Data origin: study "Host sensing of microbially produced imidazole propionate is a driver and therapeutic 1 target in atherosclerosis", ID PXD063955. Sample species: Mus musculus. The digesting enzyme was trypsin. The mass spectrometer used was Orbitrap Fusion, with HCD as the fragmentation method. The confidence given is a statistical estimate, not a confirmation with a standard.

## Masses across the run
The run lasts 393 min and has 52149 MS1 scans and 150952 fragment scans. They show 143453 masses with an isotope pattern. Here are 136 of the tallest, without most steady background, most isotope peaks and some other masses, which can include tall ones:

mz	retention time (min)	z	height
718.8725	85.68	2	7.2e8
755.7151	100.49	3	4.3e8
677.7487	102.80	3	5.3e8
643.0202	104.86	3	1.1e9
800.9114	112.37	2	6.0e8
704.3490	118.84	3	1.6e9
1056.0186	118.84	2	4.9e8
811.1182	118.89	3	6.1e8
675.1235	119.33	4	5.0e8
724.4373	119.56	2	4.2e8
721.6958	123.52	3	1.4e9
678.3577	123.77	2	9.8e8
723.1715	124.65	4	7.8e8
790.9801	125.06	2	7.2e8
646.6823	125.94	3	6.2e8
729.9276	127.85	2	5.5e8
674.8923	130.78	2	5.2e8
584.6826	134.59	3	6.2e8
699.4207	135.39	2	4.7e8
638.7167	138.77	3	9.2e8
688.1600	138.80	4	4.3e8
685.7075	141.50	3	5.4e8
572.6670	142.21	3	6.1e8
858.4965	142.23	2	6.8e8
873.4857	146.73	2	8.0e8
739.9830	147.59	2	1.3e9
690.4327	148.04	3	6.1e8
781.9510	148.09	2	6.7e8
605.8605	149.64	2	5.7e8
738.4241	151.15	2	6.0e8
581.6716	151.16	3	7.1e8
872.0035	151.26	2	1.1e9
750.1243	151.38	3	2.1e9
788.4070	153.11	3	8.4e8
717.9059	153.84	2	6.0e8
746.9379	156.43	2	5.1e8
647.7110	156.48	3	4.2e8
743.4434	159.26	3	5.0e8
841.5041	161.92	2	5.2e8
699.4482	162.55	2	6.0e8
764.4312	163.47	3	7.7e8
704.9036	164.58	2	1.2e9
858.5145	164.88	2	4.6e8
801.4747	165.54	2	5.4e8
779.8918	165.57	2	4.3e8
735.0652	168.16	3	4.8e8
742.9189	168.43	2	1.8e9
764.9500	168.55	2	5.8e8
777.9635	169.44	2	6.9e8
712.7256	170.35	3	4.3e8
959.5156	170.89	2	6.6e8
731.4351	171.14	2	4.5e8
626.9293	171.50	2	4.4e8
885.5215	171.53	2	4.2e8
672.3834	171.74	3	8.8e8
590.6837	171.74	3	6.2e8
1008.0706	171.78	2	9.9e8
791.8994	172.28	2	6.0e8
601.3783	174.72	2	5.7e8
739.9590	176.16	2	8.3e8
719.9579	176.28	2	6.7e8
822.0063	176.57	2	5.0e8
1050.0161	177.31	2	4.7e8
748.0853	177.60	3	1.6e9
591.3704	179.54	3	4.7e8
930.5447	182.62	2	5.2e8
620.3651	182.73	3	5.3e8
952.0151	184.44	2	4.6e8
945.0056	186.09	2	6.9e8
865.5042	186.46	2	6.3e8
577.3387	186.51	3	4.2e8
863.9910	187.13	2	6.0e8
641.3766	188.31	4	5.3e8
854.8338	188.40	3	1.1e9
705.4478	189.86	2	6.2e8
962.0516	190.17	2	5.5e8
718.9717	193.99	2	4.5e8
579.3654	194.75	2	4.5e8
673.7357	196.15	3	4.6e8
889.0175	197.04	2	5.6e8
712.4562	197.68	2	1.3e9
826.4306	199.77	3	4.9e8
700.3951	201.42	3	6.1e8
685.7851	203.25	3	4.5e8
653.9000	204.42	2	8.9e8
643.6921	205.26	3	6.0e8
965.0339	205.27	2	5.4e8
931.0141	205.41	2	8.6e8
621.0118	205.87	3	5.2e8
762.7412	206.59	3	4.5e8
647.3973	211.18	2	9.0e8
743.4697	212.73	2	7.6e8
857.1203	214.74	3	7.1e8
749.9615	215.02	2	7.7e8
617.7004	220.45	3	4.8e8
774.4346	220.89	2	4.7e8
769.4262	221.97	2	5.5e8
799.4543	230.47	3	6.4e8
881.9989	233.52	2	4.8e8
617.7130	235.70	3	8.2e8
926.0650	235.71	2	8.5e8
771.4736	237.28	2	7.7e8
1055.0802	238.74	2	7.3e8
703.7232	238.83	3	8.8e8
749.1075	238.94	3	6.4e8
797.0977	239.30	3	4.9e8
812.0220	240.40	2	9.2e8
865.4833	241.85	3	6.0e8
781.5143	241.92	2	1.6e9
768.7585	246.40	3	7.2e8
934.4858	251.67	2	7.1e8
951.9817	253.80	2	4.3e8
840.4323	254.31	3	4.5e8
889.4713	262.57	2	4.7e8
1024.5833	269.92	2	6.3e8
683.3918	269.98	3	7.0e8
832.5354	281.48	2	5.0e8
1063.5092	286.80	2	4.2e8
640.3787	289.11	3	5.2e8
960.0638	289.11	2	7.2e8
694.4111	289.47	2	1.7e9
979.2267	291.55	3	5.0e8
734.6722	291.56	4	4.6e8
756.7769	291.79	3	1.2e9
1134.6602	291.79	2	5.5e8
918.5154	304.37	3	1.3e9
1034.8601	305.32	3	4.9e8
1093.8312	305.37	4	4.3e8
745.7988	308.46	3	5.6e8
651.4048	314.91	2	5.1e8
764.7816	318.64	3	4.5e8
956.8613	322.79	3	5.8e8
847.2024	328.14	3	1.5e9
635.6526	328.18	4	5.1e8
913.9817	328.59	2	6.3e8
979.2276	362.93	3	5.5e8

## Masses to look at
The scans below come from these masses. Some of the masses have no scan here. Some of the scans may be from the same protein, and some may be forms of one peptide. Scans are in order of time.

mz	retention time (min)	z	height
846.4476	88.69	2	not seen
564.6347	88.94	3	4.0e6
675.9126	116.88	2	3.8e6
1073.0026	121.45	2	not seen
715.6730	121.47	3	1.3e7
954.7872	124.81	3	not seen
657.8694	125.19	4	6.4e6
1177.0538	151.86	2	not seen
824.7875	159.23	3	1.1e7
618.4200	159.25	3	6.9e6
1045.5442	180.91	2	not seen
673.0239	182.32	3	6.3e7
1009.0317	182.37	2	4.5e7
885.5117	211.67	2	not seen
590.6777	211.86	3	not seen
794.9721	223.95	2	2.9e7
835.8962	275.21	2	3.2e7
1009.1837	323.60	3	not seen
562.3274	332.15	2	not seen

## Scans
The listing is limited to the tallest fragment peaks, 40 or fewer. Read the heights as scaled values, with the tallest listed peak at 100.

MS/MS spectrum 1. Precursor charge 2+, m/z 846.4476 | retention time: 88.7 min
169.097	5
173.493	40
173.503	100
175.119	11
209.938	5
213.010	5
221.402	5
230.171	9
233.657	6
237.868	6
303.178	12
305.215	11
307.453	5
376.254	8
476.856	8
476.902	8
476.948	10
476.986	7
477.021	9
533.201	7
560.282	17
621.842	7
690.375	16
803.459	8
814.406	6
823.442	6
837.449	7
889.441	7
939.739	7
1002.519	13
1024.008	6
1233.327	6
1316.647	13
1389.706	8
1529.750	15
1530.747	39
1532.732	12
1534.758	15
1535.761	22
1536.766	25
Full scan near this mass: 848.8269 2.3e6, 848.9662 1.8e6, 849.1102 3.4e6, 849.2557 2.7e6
Peptide matches: {"(+304.21)-ANAELSLEQEQR": 0.99}
From: Lysyl oxidase homolog 4 (Loxl4, Q924C6)
Ion assignments: 175.119 -> y1; 303.178 -> y2; 560.282 -> y4; 889.441 -> y7; 1002.519 -> y8; 1316.647 -> y11; 376.254 -> b1; 690.375 -> b4; 803.459 -> b5; 837.449 -> parent-H2O^2+; 305.215 -> cleaved tag

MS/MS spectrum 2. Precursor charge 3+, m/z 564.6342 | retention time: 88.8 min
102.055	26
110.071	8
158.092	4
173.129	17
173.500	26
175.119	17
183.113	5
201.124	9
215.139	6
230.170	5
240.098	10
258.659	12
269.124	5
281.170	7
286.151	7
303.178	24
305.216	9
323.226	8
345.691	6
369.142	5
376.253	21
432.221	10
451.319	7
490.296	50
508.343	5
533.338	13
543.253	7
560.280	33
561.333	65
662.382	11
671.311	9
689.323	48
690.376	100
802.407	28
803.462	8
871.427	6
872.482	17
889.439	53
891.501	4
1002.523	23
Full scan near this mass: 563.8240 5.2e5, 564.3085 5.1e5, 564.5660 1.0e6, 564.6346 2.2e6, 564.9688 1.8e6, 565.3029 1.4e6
The same neutral mass as scan 1, at another charge and at about the same time. Recurring here: scan 1's b1, b4, b5, y1, y2, y4, y7 and y8.
Peptide matches: {"(+304.21)-ANAELSLEQEQR": 0.99}
From: Lysyl oxidase homolog 4 (Loxl4, Q924C6)
Ion assignments: 175.119 -> y1; 303.178 -> y2; 432.221 -> y3; 560.280 -> y4; 689.323 -> y5; 802.407 -> y6; 889.439 -> y7; 1002.523 -> y8; 376.253 -> b1; 490.296 -> b2; 561.333 -> b3; 690.376 -> b4; 803.462 -> b5; 158.092 -> y1-NH3; 286.151 -> y2-NH3; 543.253 -> y4-NH3; 671.311 -> y5-H2O; 871.427 -> y7-H2O; 872.482 -> b6-H2O; 533.338 -> a3; 662.382 -> a4; 173.129 -> LS-CO internal; 183.113 -> LS-H2O internal; 201.124 -> LS internal; 102.055 -> immonium E; 305.216 -> cleaved tag

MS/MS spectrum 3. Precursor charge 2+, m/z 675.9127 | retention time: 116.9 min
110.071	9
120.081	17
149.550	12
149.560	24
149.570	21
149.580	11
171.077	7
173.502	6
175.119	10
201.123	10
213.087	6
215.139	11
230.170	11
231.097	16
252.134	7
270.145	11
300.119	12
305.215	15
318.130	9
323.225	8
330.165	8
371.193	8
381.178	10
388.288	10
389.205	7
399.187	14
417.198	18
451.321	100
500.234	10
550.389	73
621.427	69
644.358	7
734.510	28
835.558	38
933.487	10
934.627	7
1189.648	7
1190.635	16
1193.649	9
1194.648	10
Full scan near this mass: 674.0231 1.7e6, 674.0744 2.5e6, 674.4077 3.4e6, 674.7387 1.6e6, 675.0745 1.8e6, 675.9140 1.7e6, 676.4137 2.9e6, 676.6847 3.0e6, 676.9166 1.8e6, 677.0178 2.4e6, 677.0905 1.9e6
Peptide matches: {"VSTEVTLAVK(+304.21)": 0.99}
From: Phosphatidylinositol-3-phosphatase SAC1 (Sacm1l, Q9EP69)
Ion assignments: 451.321 -> y1; 550.389 -> y2; 621.427 -> y3; 734.510 -> y4; 835.558 -> y5; 934.627 -> y6; 417.198 -> b4; 270.145 -> b3-H2O; 399.187 -> b4-H2O; 389.205 -> a4; 201.123 -> VT internal; 213.087 -> TE-H2O internal; 215.139 -> TL internal; 231.097 -> TE internal; 300.119 -> STE-H2O internal; 318.130 -> STE internal; 330.165 -> TEV internal; 305.215 -> cleaved tag

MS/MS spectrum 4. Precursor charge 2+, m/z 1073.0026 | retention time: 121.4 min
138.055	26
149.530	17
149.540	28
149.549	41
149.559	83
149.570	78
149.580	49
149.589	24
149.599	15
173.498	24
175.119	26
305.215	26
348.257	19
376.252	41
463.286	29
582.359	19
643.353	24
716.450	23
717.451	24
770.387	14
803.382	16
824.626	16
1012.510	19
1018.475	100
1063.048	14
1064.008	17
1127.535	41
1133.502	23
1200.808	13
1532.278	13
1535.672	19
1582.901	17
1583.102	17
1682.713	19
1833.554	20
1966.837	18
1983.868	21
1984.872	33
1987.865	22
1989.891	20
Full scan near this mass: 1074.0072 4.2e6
Peptide matches: {"(+304.21)-ASFC(+57.02)LEDTNC(+57.02)PSGVQR": 0.99}
From: Lysyl oxidase homolog 4 (Loxl4, Q924C6)
Ion assignments: 175.119 -> y1; 643.353 -> y6; 803.382 -> y7; 1018.475 -> y9; 1133.502 -> y10; 1535.672 -> y13; 1682.713 -> y14; 376.252 -> b1; 463.286 -> b2; 770.387 -> b4; 1012.510 -> b6; 1127.535 -> b7; 348.257 -> a1; 582.359 -> a3; 1064.008 -> parent-H2O^2+; 305.215 -> cleaved tag

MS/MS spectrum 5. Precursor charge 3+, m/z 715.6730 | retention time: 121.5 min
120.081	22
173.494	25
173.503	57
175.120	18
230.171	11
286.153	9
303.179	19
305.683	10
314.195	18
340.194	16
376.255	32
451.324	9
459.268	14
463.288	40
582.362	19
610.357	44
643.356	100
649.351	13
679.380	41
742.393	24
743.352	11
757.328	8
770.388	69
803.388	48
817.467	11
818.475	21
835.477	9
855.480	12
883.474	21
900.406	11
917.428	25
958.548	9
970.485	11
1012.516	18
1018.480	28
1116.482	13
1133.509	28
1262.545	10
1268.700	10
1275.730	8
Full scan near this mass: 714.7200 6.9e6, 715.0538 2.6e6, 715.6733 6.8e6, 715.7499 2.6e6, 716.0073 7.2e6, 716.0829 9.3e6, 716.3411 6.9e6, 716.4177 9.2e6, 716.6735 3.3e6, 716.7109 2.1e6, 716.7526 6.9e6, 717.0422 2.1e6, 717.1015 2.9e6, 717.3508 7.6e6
The same neutral mass as scan 4, in a different charge state and at about the same time. Recurring here: scan 4's b2, b4, b6, y1, y6, y7, y9 and y10.
Peptide matches: {"(+304.21)-ASFC(+57.02)LEDTNC(+57.02)PSGVQR": 0.99}
From: Lysyl oxidase homolog 4 (Loxl4, Q924C6)
Ion assignments: 175.120 -> y1; 303.179 -> y2; 459.268 -> y4; 643.356 -> y6; 803.388 -> y7; 917.428 -> y8; 1018.480 -> y9; 1133.509 -> y10; 1262.545 -> y11; 376.255 -> b1; 463.288 -> b2; 610.357 -> b3; 770.388 -> b4; 883.474 -> b5; 1012.516 -> b6; 286.153 -> y2-NH3; 900.406 -> y8-NH3; 1116.482 -> y10-NH3; 582.362 -> a3; 742.393 -> a4; 855.480 -> a5; 120.081 -> immonium F

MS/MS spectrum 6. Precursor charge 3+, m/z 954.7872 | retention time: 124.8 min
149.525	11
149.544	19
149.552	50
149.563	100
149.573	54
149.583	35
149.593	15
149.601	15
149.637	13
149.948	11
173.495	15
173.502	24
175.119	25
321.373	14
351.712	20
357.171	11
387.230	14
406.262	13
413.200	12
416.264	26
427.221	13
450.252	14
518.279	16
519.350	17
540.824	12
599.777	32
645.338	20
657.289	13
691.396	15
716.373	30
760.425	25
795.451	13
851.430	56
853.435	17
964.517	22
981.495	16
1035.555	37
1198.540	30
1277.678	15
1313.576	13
Peptide matches: {"(+304.21)-TLGDC(+57.02)LALEGSQN(+0.98)GC(+57.02)QHANDAAVR": 0.90}
From: Lysyl oxidase homolog 4 (Loxl4, Q924C6)
Ion assignments: 175.119 -> y1; 416.264 -> y4; 645.338 -> y6; 716.373 -> y7; 853.435 -> y8; 427.221 -> y8^2+; 981.495 -> y9; 1198.540 -> y11; 599.777 -> y11^2+; 1313.576 -> y12; 657.289 -> y12^2+; 406.262 -> b1; 519.350 -> b2; 691.396 -> b4; 851.430 -> b5; 964.517 -> b6; 1035.555 -> b7; 1277.678 -> b9

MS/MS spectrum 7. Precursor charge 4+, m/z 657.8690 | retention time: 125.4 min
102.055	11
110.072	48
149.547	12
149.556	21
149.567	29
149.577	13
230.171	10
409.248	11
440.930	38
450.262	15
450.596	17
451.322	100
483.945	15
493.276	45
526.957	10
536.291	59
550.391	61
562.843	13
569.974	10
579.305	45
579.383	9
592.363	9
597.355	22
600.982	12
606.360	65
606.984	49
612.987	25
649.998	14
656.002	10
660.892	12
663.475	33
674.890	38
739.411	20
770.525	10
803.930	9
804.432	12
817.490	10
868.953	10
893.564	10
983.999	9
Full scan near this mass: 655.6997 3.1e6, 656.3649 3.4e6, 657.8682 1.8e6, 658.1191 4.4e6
Peptide matches: {"(+304.21)-RLPVPEAGSHEEETELVK(+304.21)": 0.99}
From: Torsin-1A-interacting protein 2 (Tor1aip2, Q8BYU6)
Ion assignments: 451.322 -> y1; 550.391 -> y2; 663.475 -> y3; 893.564 -> y5; 770.525 -> b4; 562.843 -> b8^2+; 606.360 -> b9^2+; 674.890 -> b10^2+; 450.262 -> b10^3+; 739.411 -> b11^2+; 493.276 -> b11^3+; 803.930 -> b12^2+; 536.291 -> b12^3+; 579.305 -> b13^3+; 612.987 -> b14^3+; 656.002 -> b15^3+; 597.355 -> b9-H2O^2+; 102.055 -> immonium E; 110.072 -> immonium H; 450.596 -> b10^3+ iso1; 804.432 -> b12^2+ iso1

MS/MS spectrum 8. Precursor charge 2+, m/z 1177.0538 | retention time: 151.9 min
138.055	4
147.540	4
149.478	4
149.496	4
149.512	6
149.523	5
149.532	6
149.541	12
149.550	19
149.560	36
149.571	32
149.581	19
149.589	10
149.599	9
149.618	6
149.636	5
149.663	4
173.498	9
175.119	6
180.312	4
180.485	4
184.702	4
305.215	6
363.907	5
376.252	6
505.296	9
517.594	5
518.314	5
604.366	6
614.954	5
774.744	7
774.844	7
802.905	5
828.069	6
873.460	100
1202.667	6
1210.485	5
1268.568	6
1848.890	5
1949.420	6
Peptide matches: {"(+304.21)-AEVC(+57.02)ADC(+57.02)SAPDPGWASISR": 0.90}
From: GIT ArfGAP 1 (Git1, Q5F258)
Ion assignments: 175.119 -> y1; 873.460 -> y8; 376.252 -> b1; 505.296 -> b2; 604.366 -> b3; 1268.568 -> b9; 305.215 -> cleaved tag

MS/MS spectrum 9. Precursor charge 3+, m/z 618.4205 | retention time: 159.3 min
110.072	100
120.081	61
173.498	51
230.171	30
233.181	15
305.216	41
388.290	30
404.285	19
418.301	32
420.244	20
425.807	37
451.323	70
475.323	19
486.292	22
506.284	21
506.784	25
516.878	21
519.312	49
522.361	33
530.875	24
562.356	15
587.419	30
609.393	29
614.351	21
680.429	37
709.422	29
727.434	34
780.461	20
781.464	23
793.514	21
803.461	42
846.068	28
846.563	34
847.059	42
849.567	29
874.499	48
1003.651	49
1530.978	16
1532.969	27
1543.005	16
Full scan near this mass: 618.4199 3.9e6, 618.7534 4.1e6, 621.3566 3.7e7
Peptide matches: {"(+304.21)-LK(+304.21)PILASAK(+304.21)": 0.99}
From: Lysyl oxidase homolog 4 (Loxl4, Q924C6)
Ion assignments: 451.323 -> y1; 522.361 -> y2; 609.393 -> y3; 680.429 -> y4; 793.514 -> y5; 1003.651 -> y7; 418.301 -> b1; 425.807 -> b2^2+; 530.875 -> b4^2+; 587.419 -> b5^2+; 305.216 -> cleaved tag

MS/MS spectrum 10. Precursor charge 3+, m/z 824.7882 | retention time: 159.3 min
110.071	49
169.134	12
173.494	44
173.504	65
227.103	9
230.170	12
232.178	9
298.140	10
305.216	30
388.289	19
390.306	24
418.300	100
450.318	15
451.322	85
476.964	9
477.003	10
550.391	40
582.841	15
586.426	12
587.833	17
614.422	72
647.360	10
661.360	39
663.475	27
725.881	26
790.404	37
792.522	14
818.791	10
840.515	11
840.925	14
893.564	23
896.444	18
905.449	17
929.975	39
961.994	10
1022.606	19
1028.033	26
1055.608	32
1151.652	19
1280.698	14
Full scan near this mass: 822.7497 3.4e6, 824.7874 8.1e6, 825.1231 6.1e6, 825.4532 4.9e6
Relative to scan 7, the neutral mass is about 156.10 Da lighter. Shared peaks include scan 7's y1, y2, y3 and y5. Moved by the same mass, divided by the ion's charge: that scan's b4 to 614.422 (b3 here), b11^2+ to 661.360 (b10^2+ here), b12^2+ to 725.881 (b11^2+ here).
Peptide matches: {"(+304.21)-LPVPEAGSHEEETELVK(+304.21)": 0.99}
From: Torsin-1A-interacting protein 2 (Tor1aip2, Q8BYU6)
Ion assignments: 451.322 -> y1; 550.391 -> y2; 663.475 -> y3; 792.522 -> y4; 893.564 -> y5; 1022.606 -> y6; 1151.652 -> y7; 1280.698 -> y8; 929.975 -> y14^2+; 1028.033 -> y16^2+; 418.300 -> b1; 614.422 -> b3; 840.515 -> b5; 1055.608 -> b8; 661.360 -> b10^2+; 725.881 -> b11^2+; 790.404 -> b12^2+; 840.925 -> b13^2+; 905.449 -> b14^2+; 961.994 -> b15^2+; 587.833 -> b9-H2O^2+; 896.444 -> b14-H2O^2+; 390.306 -> a1; 586.426 -> a3; 818.791 -> parent-H2O^3+; 227.103 -> PE internal; 298.140 -> PEA internal; 110.071 -> immonium H; 305.216 -> cleaved tag

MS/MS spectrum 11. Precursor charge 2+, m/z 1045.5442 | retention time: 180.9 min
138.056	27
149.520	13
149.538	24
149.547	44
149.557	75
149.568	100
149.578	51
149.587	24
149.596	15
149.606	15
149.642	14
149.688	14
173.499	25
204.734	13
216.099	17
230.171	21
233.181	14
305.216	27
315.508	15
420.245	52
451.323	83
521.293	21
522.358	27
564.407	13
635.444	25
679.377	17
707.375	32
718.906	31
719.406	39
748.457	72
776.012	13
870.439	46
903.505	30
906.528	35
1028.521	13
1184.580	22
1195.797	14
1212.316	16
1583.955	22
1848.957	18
Peptide matches: {"(+304.21)-DTWYWQGTPEAK(+304.21)": 0.99}
From: Lysyl oxidase homolog 4 (Loxl4, Q924C6)
Ion assignments: 451.323 -> y1; 522.358 -> y2; 748.457 -> y4; 906.528 -> y6; 420.245 -> b1; 521.293 -> b2; 707.375 -> b3; 870.439 -> b4; 1184.580 -> b6; 679.377 -> a3; 305.216 -> cleaved tag

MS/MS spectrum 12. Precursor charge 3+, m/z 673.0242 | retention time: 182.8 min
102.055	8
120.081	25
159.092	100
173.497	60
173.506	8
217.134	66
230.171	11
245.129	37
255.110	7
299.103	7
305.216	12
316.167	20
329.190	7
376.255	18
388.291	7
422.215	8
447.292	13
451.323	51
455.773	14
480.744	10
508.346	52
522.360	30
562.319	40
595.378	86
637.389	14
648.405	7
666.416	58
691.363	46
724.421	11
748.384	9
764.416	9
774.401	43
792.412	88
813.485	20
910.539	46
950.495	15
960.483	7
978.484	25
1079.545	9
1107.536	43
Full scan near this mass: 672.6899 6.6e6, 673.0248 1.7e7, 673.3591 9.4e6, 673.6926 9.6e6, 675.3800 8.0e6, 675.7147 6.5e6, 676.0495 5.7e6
Peptide matches: {"(+304.21)-AADETWEPFASGK(+304.21)": 0.99}
From: Transthyretin (TTR, O46375, Bos taurus), a common contaminant
Ion assignments: 451.323 -> y1; 508.346 -> y2; 595.378 -> y3; 666.416 -> y4; 813.485 -> y5; 910.539 -> y6; 455.773 -> y6^2+; 376.255 -> b1; 447.292 -> b2; 562.319 -> b3; 691.363 -> b4; 792.412 -> b5; 978.484 -> b6; 1107.536 -> b7; 648.405 -> y4-H2O; 774.401 -> b5-H2O; 960.483 -> b6-H2O; 764.416 -> a5; 950.495 -> a6; 1079.545 -> a7; 217.134 -> PF-CO internal; 245.129 -> PF internal; 316.167 -> PFA internal; 102.055 -> immonium E; 120.081 -> immonium F; 159.092 -> immonium W; 305.216 -> cleaved tag

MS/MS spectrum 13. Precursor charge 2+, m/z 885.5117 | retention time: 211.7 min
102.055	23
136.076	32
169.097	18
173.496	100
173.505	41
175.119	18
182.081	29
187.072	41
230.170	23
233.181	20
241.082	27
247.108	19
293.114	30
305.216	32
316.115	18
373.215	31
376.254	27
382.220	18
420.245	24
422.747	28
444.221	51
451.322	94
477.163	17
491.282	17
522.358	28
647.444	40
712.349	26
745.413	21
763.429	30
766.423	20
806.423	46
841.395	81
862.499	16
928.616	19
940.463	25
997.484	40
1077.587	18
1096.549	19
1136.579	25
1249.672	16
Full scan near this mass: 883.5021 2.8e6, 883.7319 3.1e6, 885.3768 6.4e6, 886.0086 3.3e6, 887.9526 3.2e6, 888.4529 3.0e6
Peptide matches: {"(+304.21)-ADSLDLSELAK(+304.21)": 0.99}
From: GIT ArfGAP 1 (Git1, Q5F258)
Ion assignments: 451.322 -> y1; 522.358 -> y2; 376.254 -> b1; 491.282 -> b2; 806.423 -> b5; 102.055 -> immonium E; 305.216 -> cleaved tag
Probably co-isolated: (+304.21)-DYEEVGVDSVEGEGEEEGEEY [z=3] - 182.081 -> y1; 712.349 -> b3; 841.395 -> b4; 940.463 -> b5; 997.484 -> b6; 1096.549 -> b7

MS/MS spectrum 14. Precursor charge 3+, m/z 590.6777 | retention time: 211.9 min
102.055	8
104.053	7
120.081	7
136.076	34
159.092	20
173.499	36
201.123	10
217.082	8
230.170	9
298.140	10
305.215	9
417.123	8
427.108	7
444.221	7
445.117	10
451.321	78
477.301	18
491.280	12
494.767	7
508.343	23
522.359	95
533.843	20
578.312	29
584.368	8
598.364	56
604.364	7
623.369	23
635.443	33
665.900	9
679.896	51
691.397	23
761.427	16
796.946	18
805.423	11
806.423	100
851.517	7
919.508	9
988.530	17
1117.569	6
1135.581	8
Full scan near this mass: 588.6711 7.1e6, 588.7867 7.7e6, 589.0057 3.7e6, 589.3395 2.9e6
The same neutral mass as scan 13, in a different charge state and at about the same time. Recurring here: that scan's b2, b5, y1 and y2.
Peptide matches: {"(+304.21)-ADSLDLSELAK(+304.21)": 0.99}
From: GIT ArfGAP 1 (Git1, Q5F258)
Ion assignments: 451.321 -> y1; 522.359 -> y2; 635.443 -> y3; 851.517 -> y5; 491.280 -> b2; 578.312 -> b3; 691.397 -> b4; 806.423 -> b5; 919.508 -> b6; 1135.581 -> b8; 988.530 -> b7-H2O; 1117.569 -> b8-H2O; 201.123 -> SL internal; 217.082 -> SE internal; 102.055 -> immonium E; 305.215 -> cleaved tag

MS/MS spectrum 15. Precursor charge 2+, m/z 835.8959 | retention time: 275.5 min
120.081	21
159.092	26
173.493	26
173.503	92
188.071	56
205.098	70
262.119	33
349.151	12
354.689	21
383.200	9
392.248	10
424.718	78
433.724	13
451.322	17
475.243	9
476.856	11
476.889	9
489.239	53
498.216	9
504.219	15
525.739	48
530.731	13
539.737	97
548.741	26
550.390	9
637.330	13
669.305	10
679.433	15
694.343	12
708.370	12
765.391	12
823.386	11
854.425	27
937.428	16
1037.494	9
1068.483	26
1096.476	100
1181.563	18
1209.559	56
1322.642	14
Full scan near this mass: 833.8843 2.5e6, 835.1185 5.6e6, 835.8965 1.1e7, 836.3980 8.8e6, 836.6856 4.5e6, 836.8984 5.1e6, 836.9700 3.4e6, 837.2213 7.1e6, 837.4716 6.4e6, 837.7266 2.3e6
Peptide matches: unidentified

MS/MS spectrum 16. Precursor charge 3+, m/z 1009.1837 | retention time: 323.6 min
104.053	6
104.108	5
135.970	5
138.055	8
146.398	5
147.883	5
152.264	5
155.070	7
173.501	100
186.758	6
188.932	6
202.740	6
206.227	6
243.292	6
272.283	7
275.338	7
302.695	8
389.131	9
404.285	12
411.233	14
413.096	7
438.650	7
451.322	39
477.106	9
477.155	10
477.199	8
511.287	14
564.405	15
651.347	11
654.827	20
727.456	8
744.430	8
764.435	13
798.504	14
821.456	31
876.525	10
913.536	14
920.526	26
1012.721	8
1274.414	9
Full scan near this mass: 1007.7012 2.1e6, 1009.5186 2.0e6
Peptide matches: unassigned
Seems to contain ions of: (+304.21)-VSC(+57.02)LGVTDDGMAVATGSWDSFLK(+304.21) [z=3] - 451.322 -> y1; 564.405 -> y2; 651.347 -> b3; 764.435 -> b4; 798.504 -> y4; 821.456 -> b5; 913.536 -> y5; 920.526 -> b6

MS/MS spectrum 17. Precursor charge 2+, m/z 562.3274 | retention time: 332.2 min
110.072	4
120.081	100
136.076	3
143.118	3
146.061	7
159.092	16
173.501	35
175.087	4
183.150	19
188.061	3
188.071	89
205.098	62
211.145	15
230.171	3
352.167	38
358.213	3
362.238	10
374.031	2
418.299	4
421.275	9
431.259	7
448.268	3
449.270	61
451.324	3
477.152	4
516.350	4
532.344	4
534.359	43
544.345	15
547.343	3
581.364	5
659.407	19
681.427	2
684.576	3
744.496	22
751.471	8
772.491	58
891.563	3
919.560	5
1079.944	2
Peptide matches: {"(+304.21)-GSIPIFW": 0.98}
From: Phosphatidylinositol-3-phosphatase SAC1 (Sacm1l, Q9EP69)
Ion assignments: 205.098 -> y1; 352.167 -> y2; 362.238 -> b1; 449.270 -> b2; 659.407 -> b4; 772.491 -> b5; 919.560 -> b6; 431.259 -> b2-H2O; 544.345 -> b3-H2O; 421.275 -> a2; 534.359 -> a3; 744.496 -> a5; 891.563 -> a6; 183.150 -> IP-CO internal; 211.145 -> IP internal; 358.213 -> PIF internal; 120.081 -> immonium F; 159.092 -> immonium W

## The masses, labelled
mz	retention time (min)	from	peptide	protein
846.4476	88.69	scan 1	(+304.21)-ANAELSLEQEQR	Loxl4
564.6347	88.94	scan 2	(+304.21)-ANAELSLEQEQR	Loxl4
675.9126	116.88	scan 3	VSTEVTLAVK(+304.21)	Sacm1l
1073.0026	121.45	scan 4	(+304.21)-ASFC(+57.02)LEDTNC(+57.02)PSGVQR	Loxl4
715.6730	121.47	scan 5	(+304.21)-ASFC(+57.02)LEDTNC(+57.02)PSGVQR	Loxl4
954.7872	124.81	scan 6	(+304.21)-TLGDC(+57.02)LALEGSQN(+0.98)GC(+57.02)QHANDAAVR	Loxl4
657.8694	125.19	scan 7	(+304.21)-RLPVPEAGSHEEETELVK(+304.21)	Tor1aip2
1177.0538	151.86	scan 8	(+304.21)-AEVC(+57.02)ADC(+57.02)SAPDPGWASISR	Git1
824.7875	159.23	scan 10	(+304.21)-LPVPEAGSHEEETELVK(+304.21)	Tor1aip2
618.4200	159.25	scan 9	(+304.21)-LK(+304.21)PILASAK(+304.21)	Loxl4
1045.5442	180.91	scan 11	(+304.21)-DTWYWQGTPEAK(+304.21)	Loxl4
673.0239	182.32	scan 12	(+304.21)-AADETWEPFASGK(+304.21)	TTR of Bos taurus, a contaminant
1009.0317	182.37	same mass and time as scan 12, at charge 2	(+304.21)-AADETWEPFASGK(+304.21)	TTR of Bos taurus, a contaminant
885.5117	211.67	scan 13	(+304.21)-ADSLDLSELAK(+304.21)	Git1
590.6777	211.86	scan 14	(+304.21)-ADSLDLSELAK(+304.21)	Git1
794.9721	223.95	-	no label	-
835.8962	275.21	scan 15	no label	-
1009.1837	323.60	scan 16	no label	-
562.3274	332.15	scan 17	(+304.21)-GSIPIFW	Sacm1l

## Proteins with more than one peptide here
- Scans 1, 2, 4, 5, 6, 9 and 11: 5 peptides of Lysyl oxidase homolog 4 (Loxl4, Q924C6). These scans cover residues 162-170, 387-410, 478-489, 640-655 and 740-751 of its 757 residues.
- Scans 3 and 17: 2 peptides of Phosphatidylinositol-3-phosphatase SAC1 (Sacm1l, Q9EP69). These scans cover residues 36-45 and 258-264 of its 587 residues.
- Scans 7 and 10: 2 peptides of Torsin-1A-interacting protein 2 (Tor1aip2, Q8BYU6). These scans cover residues 212-229 of its 502 residues.
- Scans 8, 13 and 14: 2 peptides of GIT ArfGAP 1 (Git1, Q5F258). These scans cover residues 8-26 and 252-262 of its 761 residues.